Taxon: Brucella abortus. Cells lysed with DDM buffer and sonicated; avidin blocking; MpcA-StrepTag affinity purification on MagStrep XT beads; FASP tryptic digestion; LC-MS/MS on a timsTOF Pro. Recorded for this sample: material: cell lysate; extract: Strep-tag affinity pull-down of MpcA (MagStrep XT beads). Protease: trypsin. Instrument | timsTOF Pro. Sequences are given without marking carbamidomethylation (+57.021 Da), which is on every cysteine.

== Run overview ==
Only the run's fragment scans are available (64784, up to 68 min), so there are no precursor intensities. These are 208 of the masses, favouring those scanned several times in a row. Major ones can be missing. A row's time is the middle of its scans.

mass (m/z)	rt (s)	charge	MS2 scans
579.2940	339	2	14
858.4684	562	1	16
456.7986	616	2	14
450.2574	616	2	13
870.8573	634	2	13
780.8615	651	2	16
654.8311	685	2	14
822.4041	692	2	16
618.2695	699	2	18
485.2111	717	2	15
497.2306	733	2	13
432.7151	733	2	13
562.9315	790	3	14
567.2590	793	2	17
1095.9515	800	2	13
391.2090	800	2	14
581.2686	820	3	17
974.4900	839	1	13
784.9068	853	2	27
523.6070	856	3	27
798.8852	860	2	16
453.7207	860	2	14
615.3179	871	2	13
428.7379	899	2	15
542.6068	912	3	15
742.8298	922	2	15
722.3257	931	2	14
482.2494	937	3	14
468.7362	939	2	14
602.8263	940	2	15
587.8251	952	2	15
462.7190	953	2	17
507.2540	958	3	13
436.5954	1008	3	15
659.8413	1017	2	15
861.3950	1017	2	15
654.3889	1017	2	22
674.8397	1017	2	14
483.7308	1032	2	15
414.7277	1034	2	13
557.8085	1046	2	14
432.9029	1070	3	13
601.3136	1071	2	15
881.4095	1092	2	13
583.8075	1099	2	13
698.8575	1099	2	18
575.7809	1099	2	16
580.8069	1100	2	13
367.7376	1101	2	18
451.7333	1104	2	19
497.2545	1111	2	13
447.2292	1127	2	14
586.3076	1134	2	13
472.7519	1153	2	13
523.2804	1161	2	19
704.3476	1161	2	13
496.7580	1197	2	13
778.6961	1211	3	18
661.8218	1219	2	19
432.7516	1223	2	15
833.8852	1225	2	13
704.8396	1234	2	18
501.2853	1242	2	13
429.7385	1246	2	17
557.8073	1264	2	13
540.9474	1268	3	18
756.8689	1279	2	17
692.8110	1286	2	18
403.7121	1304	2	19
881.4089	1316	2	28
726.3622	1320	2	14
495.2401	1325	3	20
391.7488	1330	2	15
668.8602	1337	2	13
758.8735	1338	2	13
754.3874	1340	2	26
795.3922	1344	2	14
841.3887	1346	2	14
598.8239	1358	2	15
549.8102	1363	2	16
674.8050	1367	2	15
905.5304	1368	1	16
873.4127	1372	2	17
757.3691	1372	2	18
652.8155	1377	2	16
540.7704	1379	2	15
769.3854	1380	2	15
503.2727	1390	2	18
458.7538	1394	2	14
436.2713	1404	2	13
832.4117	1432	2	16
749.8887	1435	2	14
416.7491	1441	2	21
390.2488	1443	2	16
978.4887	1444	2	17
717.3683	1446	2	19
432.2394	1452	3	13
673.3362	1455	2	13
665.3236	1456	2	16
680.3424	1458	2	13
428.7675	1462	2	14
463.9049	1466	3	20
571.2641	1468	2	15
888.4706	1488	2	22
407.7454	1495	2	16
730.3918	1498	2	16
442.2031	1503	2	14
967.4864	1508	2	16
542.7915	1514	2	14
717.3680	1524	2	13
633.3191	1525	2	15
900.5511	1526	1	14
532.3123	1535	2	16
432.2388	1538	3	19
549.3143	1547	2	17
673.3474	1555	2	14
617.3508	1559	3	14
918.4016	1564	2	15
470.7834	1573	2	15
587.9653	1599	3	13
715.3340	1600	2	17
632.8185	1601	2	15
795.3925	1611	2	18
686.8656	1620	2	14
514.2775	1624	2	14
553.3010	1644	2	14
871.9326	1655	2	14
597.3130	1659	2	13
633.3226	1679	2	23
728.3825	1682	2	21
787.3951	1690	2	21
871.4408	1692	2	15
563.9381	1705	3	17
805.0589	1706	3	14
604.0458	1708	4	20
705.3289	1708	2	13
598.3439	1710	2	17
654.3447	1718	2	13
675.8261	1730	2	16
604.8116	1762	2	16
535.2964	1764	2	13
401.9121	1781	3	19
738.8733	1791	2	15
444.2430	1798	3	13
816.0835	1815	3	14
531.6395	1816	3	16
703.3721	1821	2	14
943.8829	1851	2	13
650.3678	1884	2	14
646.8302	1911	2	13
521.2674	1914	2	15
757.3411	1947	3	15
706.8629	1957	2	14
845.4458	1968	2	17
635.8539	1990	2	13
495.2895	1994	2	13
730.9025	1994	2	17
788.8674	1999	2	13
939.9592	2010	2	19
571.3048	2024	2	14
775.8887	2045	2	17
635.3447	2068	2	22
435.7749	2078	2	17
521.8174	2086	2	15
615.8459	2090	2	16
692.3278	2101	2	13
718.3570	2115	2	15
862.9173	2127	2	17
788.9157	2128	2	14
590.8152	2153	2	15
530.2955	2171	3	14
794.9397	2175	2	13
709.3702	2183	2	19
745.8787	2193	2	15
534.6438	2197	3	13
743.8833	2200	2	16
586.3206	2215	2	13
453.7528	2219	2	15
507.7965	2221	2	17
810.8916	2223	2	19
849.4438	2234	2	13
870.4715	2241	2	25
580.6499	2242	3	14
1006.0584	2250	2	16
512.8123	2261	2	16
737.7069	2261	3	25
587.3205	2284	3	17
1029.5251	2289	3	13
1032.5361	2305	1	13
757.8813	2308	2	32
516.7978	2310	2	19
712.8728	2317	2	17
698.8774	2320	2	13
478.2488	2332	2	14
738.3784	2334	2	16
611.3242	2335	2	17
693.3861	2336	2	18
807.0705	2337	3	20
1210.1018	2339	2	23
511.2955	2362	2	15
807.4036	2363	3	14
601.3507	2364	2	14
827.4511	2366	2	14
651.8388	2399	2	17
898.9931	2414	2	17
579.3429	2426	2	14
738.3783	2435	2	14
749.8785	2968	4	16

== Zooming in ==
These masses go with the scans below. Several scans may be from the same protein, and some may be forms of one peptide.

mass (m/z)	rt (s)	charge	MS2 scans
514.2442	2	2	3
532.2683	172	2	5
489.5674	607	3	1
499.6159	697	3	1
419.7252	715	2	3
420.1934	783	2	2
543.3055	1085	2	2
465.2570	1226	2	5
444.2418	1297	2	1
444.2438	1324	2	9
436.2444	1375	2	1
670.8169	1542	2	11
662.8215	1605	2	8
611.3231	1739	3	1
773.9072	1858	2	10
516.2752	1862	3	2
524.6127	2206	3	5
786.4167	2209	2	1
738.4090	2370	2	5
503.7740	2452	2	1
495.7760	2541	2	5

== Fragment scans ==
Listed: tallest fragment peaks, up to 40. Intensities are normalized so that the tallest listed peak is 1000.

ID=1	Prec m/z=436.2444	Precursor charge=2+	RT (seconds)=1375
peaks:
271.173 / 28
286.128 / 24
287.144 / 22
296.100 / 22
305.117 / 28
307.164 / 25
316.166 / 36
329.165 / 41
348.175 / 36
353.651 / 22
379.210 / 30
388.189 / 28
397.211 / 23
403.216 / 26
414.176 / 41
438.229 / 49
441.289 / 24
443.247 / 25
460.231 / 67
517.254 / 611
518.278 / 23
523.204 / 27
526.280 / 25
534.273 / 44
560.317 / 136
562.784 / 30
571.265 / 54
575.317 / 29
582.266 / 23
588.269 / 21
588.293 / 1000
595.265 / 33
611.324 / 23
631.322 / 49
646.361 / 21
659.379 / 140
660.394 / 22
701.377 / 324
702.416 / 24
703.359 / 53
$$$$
Peak annotations: 403.216 y3; 460.231 y4; 517.254 y5; 571.265 y6-17; 588.293 y6; 701.377 y7
Interpretation: GIIAGGPMR
Confidence in the match: firm
From: Small ribosomal subunit protein uS5 (rpsE, Q57CS5)

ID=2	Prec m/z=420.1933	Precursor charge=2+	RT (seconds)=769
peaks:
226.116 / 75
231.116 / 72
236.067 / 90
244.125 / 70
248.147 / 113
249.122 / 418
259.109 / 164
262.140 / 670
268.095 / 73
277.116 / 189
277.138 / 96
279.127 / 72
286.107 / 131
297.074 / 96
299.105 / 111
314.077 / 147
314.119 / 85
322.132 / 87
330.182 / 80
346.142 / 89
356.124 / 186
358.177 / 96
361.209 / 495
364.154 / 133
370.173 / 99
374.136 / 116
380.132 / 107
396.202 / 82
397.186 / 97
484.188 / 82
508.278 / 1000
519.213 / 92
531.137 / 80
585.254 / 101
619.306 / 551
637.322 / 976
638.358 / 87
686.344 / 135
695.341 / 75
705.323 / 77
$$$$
Peak annotations: 244.125 y2-18; 249.122 EF-28 internal; 259.109 EF-18 internal; 262.140 y2; 277.116 EF internal; 361.209 y3; 508.278 y4; 619.306 y5-18; 637.322 y5
Interpretation: DSEFVDK
Confidence in the match: firm
From: Small ribosomal subunit protein uS5 (rpsE, Q57CS5)

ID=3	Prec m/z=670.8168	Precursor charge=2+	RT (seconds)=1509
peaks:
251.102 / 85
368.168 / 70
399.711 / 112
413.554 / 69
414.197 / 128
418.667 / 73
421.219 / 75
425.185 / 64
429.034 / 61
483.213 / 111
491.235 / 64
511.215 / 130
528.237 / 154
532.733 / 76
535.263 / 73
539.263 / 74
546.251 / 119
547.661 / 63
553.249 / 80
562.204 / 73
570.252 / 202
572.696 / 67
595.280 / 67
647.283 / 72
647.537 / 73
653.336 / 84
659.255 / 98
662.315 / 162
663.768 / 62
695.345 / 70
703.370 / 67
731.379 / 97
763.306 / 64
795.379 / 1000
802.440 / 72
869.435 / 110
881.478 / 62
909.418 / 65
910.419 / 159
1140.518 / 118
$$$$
Peak annotations: 414.197 b5-18; 421.219 y3; 528.237 b6-18; 535.263 y4; 546.251 b6; 731.379 y6-64; 795.379 y6; 909.418 y7; 1140.518 y10
Interpretation: SLGSSNPYNM[Oxidation]VR
Confidence in the match: good
From: Small ribosomal subunit protein uS5 (rpsE, Q57CS5)

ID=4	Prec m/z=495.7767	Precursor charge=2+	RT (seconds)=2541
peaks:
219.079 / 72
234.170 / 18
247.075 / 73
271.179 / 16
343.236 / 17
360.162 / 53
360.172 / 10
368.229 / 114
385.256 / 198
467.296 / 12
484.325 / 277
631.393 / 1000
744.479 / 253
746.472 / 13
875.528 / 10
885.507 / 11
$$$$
Peak annotations: 219.079 a2; 247.075 b2; 271.179 y2-17; 360.162 b3; 368.229 y3-17; 385.256 y3; 467.296 y4-17; 484.325 y4; 631.393 y5; 744.479 y6; 875.528 y7
Interpretation: DMIFVPLR
Confidence in the match: firm
From: Small ribosomal subunit protein uS5 (rpsE, Q57CS5)

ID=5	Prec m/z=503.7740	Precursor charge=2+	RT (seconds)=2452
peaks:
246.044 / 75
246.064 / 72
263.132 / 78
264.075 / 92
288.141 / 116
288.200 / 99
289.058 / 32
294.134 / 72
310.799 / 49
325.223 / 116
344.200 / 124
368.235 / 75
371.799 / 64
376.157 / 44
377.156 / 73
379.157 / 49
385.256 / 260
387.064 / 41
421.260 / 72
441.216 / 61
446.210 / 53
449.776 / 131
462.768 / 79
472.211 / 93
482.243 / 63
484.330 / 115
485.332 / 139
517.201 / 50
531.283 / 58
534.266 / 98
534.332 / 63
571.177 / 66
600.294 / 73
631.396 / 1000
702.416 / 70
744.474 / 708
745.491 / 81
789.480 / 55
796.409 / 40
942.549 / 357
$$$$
Against scan 4, the neutral mass is about 15.99 Da heavier. The peaks in common include that scan's y3, y4, y5 and y6. Moved by the same mass: scan 4's b3 to 376.157.
Peak annotations: 288.200 y2; 344.200 FVP internal; 368.235 y3-17; 376.157 b3; 385.256 y3; 484.330 y4; 631.396 y5; 744.474 y6
Interpretation: DM[Oxidation]IFVPLR
Confidence in the match: firm
From: Small ribosomal subunit protein uS5 (rpsE, Q57CS5)

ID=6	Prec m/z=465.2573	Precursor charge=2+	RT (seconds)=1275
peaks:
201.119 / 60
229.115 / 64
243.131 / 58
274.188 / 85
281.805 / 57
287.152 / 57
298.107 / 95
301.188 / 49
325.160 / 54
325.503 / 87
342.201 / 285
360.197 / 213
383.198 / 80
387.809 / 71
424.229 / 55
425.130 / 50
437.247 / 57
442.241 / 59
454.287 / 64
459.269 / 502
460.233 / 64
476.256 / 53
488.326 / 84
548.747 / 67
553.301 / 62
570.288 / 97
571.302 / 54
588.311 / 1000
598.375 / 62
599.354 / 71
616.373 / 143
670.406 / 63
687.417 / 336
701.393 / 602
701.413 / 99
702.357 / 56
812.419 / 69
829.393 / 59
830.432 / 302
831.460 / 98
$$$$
Peak annotations: 229.115 b2; 243.131 EL internal; 342.201 b3; 360.197 y4; 442.241 y5-17; 459.269 y5; 570.288 y6-18; 588.311 y6; 701.393 y7; 812.419 y8-18; 830.432 y8
Interpretation: VELEVGGAR
Confidence in the match: firm
From: Hypothetical sulfate ABC transporter, ATP-binding protein (BruAb1_0107, Q57FR1)

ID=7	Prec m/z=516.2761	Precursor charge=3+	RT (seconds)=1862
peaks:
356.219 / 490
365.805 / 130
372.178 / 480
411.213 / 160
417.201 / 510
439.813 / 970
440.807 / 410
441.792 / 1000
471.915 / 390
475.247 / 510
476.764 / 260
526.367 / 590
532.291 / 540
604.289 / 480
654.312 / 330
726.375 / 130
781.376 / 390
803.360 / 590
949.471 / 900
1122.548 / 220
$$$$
Peak annotations: 356.219 b3; 372.178 EIE internal; 475.247 y9^2; 781.376 y7; 949.471 y9
Interpretation: IEIEIPAEHPAAEK
Confidence in the match: tentative
From: Hypothetical sulfate ABC transporter, ATP-binding protein (BruAb1_0107, Q57FR1), if the peptide is right

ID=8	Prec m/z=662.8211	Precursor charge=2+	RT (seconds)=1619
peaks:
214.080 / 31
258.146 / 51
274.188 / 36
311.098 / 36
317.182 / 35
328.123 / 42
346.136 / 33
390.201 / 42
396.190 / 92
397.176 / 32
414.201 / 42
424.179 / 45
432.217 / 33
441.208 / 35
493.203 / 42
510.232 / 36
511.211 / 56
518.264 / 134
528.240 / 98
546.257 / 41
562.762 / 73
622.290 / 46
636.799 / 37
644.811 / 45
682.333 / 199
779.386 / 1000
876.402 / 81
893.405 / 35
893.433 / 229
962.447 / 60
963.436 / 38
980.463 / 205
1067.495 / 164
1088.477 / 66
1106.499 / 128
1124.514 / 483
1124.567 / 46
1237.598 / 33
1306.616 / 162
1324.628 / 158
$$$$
Compared with scan 3, the neutral mass is about 15.99 Da lighter. Shared peaks include that scan's b6. Shifted by that mass: that scan's y6 to 779.386, y7 to 893.433, y10 to 1124.514.
Peak annotations: 258.146 b3; 274.188 y2; 346.136 GSSN internal; 390.201 y6^2; 414.201 b5-18; 432.217 b5; 528.240 b6-18; 546.257 b6; 562.762 y10^2; 682.333 y5; 779.386 y6; 876.402 y7-17; 893.433 y7; 962.447 y8-18; 963.436 y8-17; 980.463 y8; 1067.495 y9; 1106.499 y10-18; 1124.514 y10; 1237.598 y11; 1324.628 prec
Interpretation: SLGSSNPYNMVR
Confidence in the match: firm
From: Small ribosomal subunit protein uS5 (rpsE, Q57CS5)

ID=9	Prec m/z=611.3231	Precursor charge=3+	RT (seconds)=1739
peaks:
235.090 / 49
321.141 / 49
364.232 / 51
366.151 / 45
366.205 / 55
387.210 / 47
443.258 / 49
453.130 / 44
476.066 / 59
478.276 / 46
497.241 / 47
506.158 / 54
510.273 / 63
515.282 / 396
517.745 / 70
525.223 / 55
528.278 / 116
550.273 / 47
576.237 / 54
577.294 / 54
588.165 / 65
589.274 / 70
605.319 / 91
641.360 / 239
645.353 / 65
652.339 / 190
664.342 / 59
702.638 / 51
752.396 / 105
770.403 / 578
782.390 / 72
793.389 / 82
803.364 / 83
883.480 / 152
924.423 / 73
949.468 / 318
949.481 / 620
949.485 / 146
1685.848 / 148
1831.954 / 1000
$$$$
Peak annotations: 515.282 y5; 528.278 b4; 605.319 prec-18^3; 641.360 b5; 652.339 y6; 752.396 b6-18; 770.403 b6; 883.480 b7; 949.468 y9; 1685.848 b15; 1831.954 prec
Interpretation: ERIEIEIPAEHPAAEK
Confidence in the match: good
From: Hypothetical sulfate ABC transporter, ATP-binding protein (BruAb1_0107, Q57FR1)

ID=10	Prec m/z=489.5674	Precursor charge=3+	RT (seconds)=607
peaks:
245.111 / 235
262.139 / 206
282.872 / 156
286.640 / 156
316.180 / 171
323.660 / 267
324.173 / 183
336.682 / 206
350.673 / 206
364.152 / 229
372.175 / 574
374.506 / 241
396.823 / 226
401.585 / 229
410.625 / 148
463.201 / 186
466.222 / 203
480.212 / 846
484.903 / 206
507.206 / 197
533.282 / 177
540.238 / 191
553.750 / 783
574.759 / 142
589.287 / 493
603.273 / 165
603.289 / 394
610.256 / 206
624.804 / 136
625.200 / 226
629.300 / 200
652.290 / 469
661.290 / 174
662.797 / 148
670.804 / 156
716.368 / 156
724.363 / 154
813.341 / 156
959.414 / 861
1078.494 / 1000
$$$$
Peak annotations: 245.111 y2-17; 262.139 y2; 364.152 SEF internal; 372.175 b6^2; 480.212 b8^2; 553.750 b9^2; 603.273 b10^2; 652.290 b11-17^2; 724.363 y6; 813.341 b7-17; 959.414 b8
Interpretation: GREERDSEFVDK
Confidence in the match: good
From: Small ribosomal subunit protein uS5 (rpsE, Q57CS5)

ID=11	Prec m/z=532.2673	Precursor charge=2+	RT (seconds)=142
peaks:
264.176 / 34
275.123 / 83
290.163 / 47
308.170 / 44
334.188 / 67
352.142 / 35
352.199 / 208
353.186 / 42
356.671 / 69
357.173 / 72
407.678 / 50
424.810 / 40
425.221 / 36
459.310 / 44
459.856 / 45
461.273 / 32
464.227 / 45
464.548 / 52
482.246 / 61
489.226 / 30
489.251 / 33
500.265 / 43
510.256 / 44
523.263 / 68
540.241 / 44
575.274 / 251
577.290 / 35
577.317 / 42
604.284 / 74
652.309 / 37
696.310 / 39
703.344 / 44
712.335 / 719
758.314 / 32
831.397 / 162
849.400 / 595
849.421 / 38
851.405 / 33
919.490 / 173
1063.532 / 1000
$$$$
Peak annotations: 275.123 HH internal; 334.188 b3-18; 352.199 b3; 356.671 y6^2; 489.251 b4; 523.263 prec-18^2; 575.274 y5; 604.284 b5; 703.344 b6; 712.335 y6; 831.397 y7-18; 849.400 y7
Interpretation: TLHHDVEGR
Confidence in the match: firm
From: Small ribosomal subunit protein uS5 (rpsE, Q57CS5)

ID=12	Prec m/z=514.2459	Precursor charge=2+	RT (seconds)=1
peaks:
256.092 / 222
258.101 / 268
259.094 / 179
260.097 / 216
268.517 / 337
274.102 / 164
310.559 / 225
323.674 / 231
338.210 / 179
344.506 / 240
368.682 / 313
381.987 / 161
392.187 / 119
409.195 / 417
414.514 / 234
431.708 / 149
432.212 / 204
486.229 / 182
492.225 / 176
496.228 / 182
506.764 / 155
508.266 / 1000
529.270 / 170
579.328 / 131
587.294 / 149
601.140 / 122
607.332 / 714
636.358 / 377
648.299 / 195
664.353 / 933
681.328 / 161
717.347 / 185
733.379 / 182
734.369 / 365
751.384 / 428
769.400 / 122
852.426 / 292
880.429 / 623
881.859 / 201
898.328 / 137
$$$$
Peak annotations: 256.092 GSE-18 internal; 259.094 y2-18; 274.102 GSE internal; 323.674 b6-18^2; 409.195 b3; 431.708 b8-18^2; 508.266 b4; 607.332 b5; 636.358 a6; 664.353 b6; 733.379 b7-18; 751.384 b7; 880.429 b8
Interpretation: RHDVVGSEE
Confidence in the match: firm
From: Small ribosomal subunit protein uS5 (rpsE, Q57CS5)

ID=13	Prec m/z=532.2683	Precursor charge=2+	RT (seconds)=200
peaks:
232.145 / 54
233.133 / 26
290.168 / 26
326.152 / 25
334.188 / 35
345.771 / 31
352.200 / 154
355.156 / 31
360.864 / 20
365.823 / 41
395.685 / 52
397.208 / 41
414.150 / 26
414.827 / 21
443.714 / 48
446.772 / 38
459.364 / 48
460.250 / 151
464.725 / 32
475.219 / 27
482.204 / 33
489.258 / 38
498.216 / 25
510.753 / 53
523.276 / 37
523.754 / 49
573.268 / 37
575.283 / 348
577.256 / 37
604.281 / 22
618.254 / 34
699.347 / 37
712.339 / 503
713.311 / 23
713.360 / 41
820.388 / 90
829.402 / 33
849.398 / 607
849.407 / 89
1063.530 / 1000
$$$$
Same precursor as scan 11. The peaks in common include that scan's b3, b4, b5, y5, y6 and y7.
Peak annotations: 232.145 y2; 334.188 b3-18; 352.200 b3; 460.250 y4; 489.258 b4; 523.754 prec-17^2; 575.283 y5; 604.281 b5; 712.339 y6; 849.398 y7; 1063.530 prec
Interpretation: TLHHDVEGR
Confidence in the match: firm
From: Small ribosomal subunit protein uS5 (rpsE, Q57CS5)

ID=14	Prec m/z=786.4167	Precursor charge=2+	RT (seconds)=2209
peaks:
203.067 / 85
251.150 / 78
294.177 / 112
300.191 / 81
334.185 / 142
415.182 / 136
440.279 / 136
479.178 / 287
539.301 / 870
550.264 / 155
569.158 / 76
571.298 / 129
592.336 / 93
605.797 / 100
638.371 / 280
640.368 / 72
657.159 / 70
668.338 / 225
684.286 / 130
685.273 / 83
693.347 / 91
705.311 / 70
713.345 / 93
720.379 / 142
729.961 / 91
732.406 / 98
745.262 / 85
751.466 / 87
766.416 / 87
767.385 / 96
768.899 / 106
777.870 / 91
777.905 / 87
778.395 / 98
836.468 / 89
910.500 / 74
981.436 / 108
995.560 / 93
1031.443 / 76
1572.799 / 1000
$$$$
Peak annotations: 203.067 b2; 440.279 y7^2; 479.178 b4; 539.301 y4; 638.371 y5; 720.379 y12-17^2; 751.466 y6; 777.905 prec-17^2
Interpretation: DSEFVDKLVHINR
Confidence in the match: firm
From: Small ribosomal subunit protein uS5 (rpsE, Q57CS5)

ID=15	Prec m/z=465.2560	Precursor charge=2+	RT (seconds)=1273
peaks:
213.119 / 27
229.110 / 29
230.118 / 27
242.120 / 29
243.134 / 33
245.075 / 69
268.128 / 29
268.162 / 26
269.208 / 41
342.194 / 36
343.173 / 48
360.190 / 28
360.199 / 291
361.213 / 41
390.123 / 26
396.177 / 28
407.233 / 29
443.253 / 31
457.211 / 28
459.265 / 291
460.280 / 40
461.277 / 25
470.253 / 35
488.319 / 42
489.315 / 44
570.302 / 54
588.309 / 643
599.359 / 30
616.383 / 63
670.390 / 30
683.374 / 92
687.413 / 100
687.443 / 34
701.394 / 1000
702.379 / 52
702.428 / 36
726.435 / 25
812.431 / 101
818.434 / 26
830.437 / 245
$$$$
Same precursor as scan 6 and at about the same time. Shared peaks include scan 6's y4, y5, y6, y7 and y8.
Peak annotations: 243.134 EL internal; 342.194 y7-18^2; 343.173 y4-17; 360.199 y4; 459.265 y5; 588.309 y6; 701.394 y7; 812.431 y8-18; 830.437 y8
Interpretation: VELEVGGAR
Confidence in the match: firm
From: Hypothetical sulfate ABC transporter, ATP-binding protein (BruAb1_0107, Q57FR1)

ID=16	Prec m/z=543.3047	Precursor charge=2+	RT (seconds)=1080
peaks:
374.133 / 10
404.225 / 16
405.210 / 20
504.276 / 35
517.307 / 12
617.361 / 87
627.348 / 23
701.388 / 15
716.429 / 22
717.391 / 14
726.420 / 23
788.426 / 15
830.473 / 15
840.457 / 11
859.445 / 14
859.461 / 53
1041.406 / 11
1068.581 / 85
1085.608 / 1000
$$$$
Peak annotations: 627.348 b5; 701.388 y7; 726.420 b6; 840.457 b8; 1085.608 prec
Interpretation: RVELEVGGAR
Confidence in the match: good
From: Hypothetical sulfate ABC transporter, ATP-binding protein (BruAb1_0107, Q57FR1)

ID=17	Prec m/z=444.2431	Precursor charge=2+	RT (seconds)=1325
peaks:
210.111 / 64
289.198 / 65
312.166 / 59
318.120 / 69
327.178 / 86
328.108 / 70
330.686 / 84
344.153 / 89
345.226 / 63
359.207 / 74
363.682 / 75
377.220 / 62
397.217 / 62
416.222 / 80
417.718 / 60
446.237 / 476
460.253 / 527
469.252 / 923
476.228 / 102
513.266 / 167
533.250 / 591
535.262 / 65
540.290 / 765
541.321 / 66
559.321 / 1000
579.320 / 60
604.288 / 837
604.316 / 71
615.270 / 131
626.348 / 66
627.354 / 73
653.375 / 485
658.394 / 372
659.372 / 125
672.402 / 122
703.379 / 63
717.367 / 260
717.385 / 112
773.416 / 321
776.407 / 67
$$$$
Against scan 1, the neutral mass is about 16.00 Da heavier. Shifted by that mass: that scan's y4 to 476.228, y5 to 533.250, y6 to 604.288, y7 to 717.367.
Peak annotations: 469.252 y5-64; 476.228 y4; 533.250 y5; 540.290 y6-64; 604.288 y6; 653.375 y7-64; 717.367 y7
Interpretation: GIIAGGPM[Oxidation]R
Confidence in the match: firm
From: Small ribosomal subunit protein uS5 (rpsE, Q57CS5)
Further peaks fit a co-eluting peptide: ESLVDGIR/2 at m/z 444.74, with 345.226 y3; 460.253 y4; 559.321 y5; 672.402 y6

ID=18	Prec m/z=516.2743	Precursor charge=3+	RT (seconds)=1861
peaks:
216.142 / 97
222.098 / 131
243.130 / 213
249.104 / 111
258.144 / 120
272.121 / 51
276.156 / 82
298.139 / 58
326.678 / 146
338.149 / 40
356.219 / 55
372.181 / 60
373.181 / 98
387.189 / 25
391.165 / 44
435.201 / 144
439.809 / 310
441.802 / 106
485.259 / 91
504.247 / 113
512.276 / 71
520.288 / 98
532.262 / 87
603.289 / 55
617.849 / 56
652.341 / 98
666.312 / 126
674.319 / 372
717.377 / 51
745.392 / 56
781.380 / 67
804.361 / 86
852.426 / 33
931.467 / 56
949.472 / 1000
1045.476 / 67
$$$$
Relative to scan 9, the neutral mass is about 285.15 Da lighter. The peaks in common include that scan's y6 and y9. Shifted by that mass: scan 9's b4 to 243.130 (b2 here), b5 to 356.219 (b3 here), b6 to 485.259 (b4 here).
Peak annotations: 243.130 b2; 258.144 y5^2; 276.156 y2; 298.139 PAE internal; 326.678 y6^2; 338.149 AEH internal; 356.219 b3; 435.201 PAEH internal; 485.259 b4; 603.289 PAEHPA internal; 652.341 y6; 717.377 y13^2; 781.380 y7; 852.426 y8; 931.467 y9-18; 949.472 y9
Interpretation: IEIEIPAEHPAAEK
Confidence in the match: firm
From: Hypothetical sulfate ABC transporter, ATP-binding protein (BruAb1_0107, Q57FR1)

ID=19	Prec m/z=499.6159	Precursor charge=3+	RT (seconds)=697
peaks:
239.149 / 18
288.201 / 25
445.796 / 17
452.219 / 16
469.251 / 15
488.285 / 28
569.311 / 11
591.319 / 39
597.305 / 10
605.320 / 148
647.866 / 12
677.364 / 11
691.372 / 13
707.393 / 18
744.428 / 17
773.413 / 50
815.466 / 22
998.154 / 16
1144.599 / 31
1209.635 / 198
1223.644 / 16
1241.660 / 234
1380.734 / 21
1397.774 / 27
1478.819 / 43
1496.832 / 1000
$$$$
Peak annotations: 239.149 b2-17; 288.201 y2; 469.251 PGGTR internal; 488.285 y4; 605.320 b12^2; 707.393 b7-17; 773.413 y7; 1144.599 y11; 1209.635 b12; 1223.644 y12-18; 1241.660 y12; 1380.734 y13-17; 1397.774 y13; 1496.832 prec
Interpretation: VRPGGTRPSTAEIR
Confidence in the match: good
From: Hypothetical sulfate ABC transporter, ATP-binding protein (BruAb1_0107, Q57FR1)

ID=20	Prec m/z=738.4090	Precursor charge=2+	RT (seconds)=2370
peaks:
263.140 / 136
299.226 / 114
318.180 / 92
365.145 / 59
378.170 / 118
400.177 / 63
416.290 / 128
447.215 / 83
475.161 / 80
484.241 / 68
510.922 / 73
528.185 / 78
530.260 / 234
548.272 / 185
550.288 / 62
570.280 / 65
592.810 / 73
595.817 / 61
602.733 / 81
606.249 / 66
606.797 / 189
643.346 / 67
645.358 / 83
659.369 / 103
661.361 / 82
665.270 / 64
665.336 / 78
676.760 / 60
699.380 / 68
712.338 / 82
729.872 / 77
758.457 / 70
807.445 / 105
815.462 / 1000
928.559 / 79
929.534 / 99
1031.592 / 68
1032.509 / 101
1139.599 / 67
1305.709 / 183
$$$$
Peak annotations: 318.180 b3; 416.290 y4; 530.260 b5-18; 548.272 b5; 643.346 b6-18; 659.369 y6; 661.361 b6; 815.462 y8; 928.559 y9; 1305.709 y12
Interpretation: AVFETLGVQDVVAK
Confidence in the match: good
From: Small ribosomal subunit protein uS5 (rpsE, Q57CS5)

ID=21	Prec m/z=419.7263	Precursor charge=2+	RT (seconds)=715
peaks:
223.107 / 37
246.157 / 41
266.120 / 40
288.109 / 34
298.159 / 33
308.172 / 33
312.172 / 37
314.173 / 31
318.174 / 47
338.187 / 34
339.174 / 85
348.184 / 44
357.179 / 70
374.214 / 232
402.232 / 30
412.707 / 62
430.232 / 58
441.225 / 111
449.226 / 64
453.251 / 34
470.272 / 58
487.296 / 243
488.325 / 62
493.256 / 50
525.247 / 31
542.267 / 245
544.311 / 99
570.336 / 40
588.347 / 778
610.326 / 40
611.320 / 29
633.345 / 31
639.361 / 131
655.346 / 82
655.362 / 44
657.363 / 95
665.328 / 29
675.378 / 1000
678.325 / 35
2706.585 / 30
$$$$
Peak annotations: 223.107 a2; 246.157 y2; 338.187 y6^2; 374.214 y3; 430.232 STLQ internal; 470.272 y4-17; 487.296 y4; 570.336 y5-18; 588.347 y5; 657.363 y6-18; 675.378 y6
Interpretation: YSTLQAR
Confidence in the match: firm
From: Small ribosomal subunit protein uS5 (rpsE, Q57CS5)

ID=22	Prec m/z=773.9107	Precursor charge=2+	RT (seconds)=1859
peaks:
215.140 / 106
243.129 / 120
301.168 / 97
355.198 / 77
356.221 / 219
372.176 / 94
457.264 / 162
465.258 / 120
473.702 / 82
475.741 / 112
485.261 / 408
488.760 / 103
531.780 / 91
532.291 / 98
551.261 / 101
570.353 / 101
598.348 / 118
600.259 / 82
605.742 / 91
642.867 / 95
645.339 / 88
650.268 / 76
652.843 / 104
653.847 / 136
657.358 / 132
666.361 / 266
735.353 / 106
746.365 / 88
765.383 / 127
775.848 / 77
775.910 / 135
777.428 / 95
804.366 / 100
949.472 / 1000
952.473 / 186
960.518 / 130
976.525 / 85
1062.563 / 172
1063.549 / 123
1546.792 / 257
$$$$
The same neutral mass as scan 18, at another charge and at about the same time. Recurring here: scan 18's b3, b4 and y9.
Peak annotations: 215.140 a2; 356.221 b3; 372.176 EIE internal; 457.264 a4; 485.261 b4; 531.780 y10^2; 570.353 a5; 598.348 b5; 652.843 y12^2; 765.383 prec-17^2; 949.472 y9; 1062.563 y10
Interpretation: IEIEIPAEHPAAEK
Confidence in the match: good
From: Hypothetical sulfate ABC transporter, ATP-binding protein (BruAb1_0107, Q57FR1)

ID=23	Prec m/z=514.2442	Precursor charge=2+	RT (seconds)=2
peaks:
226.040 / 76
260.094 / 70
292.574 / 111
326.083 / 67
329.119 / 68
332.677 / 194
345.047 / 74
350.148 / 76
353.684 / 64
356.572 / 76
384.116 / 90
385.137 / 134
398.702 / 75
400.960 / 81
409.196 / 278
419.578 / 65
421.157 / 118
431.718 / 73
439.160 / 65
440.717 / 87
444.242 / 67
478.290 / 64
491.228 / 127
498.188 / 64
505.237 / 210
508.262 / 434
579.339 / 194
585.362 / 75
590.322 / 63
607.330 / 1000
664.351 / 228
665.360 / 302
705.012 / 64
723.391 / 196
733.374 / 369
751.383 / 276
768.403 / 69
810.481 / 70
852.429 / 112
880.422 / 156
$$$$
The same precursor as scan 12 and at about the same time. Recurring here: scan 12's b3, b4, b5, b6, b7 and b8.
Peak annotations: 332.677 b6^2; 409.196 b3; 421.157 y4; 440.717 b8^2; 491.228 b4-17; 505.237 prec-18^2; 508.262 b4; 579.339 a5; 607.330 b5; 664.351 b6; 723.391 a7; 733.374 b7-18; 751.383 b7; 852.429 a8; 880.422 b8
Interpretation: RHDVVGSEE
Confidence in the match: firm
From: Small ribosomal subunit protein uS5 (rpsE, Q57CS5)

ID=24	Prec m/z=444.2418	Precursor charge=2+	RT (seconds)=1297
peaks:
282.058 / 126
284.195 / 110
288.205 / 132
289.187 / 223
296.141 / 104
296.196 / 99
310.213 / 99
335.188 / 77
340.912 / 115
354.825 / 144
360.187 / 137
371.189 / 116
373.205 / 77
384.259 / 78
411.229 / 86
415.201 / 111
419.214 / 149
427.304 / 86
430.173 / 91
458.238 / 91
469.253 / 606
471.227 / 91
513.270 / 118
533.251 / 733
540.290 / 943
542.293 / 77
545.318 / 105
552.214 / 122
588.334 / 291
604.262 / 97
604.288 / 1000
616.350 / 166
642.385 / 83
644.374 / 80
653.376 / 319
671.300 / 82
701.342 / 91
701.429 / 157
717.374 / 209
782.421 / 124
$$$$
The same precursor as scan 17 and at about the same time. Shared peaks include that scan's y5, y6 and y7.
Peak annotations: 284.195 b3; 469.253 y5-64; 533.251 y5; 540.290 y6-64; 604.288 y6; 653.376 y7-64; 717.374 y7
Interpretation: GIIAGGPM[Oxidation]R
Confidence in the match: firm
From: Small ribosomal subunit protein uS5 (rpsE, Q57CS5)

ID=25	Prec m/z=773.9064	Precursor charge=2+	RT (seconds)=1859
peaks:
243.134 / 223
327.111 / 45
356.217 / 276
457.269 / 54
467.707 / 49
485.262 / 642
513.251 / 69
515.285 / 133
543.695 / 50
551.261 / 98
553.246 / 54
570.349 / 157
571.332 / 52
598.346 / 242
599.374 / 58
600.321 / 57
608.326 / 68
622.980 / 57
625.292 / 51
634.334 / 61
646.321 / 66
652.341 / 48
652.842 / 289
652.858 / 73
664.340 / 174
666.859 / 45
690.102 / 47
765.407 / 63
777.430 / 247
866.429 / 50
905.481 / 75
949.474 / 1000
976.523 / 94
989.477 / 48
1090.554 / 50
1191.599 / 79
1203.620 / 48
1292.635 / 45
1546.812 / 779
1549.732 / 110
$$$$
The same neutral mass as scan 18, in a different charge state and at about the same time. Shared peaks include scan 18's b2, b3, b4, y6 and y9.
Peak annotations: 243.134 b2; 356.217 b3; 457.269 a4; 485.262 b4; 515.285 y5; 570.349 a5; 598.346 b5; 634.334 y6-18; 652.341 y6; 652.842 y12^2; 949.474 y9; 1191.599 y11; 1546.812 prec
Interpretation: IEIEIPAEHPAAEK
Confidence in the match: good
From: Hypothetical sulfate ABC transporter, ATP-binding protein (BruAb1_0107, Q57FR1)
Further peaks fit a co-eluting peptide: AALSNNAQIITM[Oxidation]GAR/2 at m/z 773.90, with 551.261 y5; 664.340 y6; 777.430 y7; 905.481 y8; 976.523 y9

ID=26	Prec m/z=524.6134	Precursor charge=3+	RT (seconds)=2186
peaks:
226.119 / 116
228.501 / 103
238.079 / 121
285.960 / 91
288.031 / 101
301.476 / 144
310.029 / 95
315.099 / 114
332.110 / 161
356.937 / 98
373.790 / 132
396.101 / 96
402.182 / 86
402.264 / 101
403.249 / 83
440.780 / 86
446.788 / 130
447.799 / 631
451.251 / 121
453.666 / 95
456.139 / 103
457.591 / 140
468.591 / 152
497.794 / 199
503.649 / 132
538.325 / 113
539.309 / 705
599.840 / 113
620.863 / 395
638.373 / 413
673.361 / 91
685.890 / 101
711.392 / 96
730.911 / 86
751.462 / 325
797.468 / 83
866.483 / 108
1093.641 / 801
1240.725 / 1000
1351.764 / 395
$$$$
Same neutral mass as scan 14, in a different charge state and at about the same time. Shared peaks include scan 14's y4, y5 and y6.
Peak annotations: 332.110 b3; 402.182 b7-18^2; 497.794 y8^2; 538.325 y9-18^2; 539.309 y4; 620.863 y10^2; 638.373 y5; 751.462 y6; 1093.641 y9; 1240.725 y10; 1351.764 y11-18
Interpretation: DSEFVDKLVHINR
Confidence in the match: firm
From: Small ribosomal subunit protein uS5 (rpsE, Q57CS5)

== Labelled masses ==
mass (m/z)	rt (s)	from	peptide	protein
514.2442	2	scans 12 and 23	RHDVVGSEE	rpsE
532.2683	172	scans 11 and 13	TLHHDVEGR	rpsE
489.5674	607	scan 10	GREERDSEFVDK	rpsE
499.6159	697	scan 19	VRPGGTRPSTAEIR	Hypothetical sulfate ABC transporter, ATP-binding protein (Q57FR1)
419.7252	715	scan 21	YSTLQAR	rpsE
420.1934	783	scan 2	DSEFVDK	rpsE
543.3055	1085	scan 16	RVELEVGGAR	Hypothetical sulfate ABC transporter, ATP-binding protein (Q57FR1)
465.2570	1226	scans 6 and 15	VELEVGGAR	Hypothetical sulfate ABC transporter, ATP-binding protein (Q57FR1)
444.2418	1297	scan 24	GIIAGGPM[Oxidation]R	rpsE
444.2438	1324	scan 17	GIIAGGPM[Oxidation]R	rpsE
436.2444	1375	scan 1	GIIAGGPMR	rpsE
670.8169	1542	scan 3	SLGSSNPYNM[Oxidation]VR	rpsE
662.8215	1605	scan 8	SLGSSNPYNMVR	rpsE
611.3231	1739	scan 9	ERIEIEIPAEHPAAEK	Hypothetical sulfate ABC transporter, ATP-binding protein (Q57FR1)
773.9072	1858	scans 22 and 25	IEIEIPAEHPAAEK	Hypothetical sulfate ABC transporter, ATP-binding protein (Q57FR1)
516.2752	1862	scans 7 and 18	IEIEIPAEHPAAEK	Hypothetical sulfate ABC transporter, ATP-binding protein (Q57FR1)
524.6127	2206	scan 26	DSEFVDKLVHINR	rpsE
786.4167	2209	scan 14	DSEFVDKLVHINR	rpsE
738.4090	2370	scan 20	AVFETLGVQDVVAK	rpsE
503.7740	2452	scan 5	DM[Oxidation]IFVPLR	rpsE
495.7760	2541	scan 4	DMIFVPLR	rpsE

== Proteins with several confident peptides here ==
- Scans 1, 2, 3, 4, 5, 8, 10, 11, 12, 13, 14, 17, 20, 21, 23, 24 and 26: 10 peptides of Small ribosomal subunit protein uS5 (rpsE, Q57CS5). These scans cover residues 12-29, 79-86, 90-98, 114-148 and 171-186 of its 186 residues.
- Scans 6, 9, 15, 16, 18, 19, 22 and 25: 5 peptides of Hypothetical sulfate ABC transporter, ATP-binding protein (BruAb1_0107, Q57FR1). These scans cover residues 101-114 and 305-330 of its 359 residues. Scan 7 may belong here too.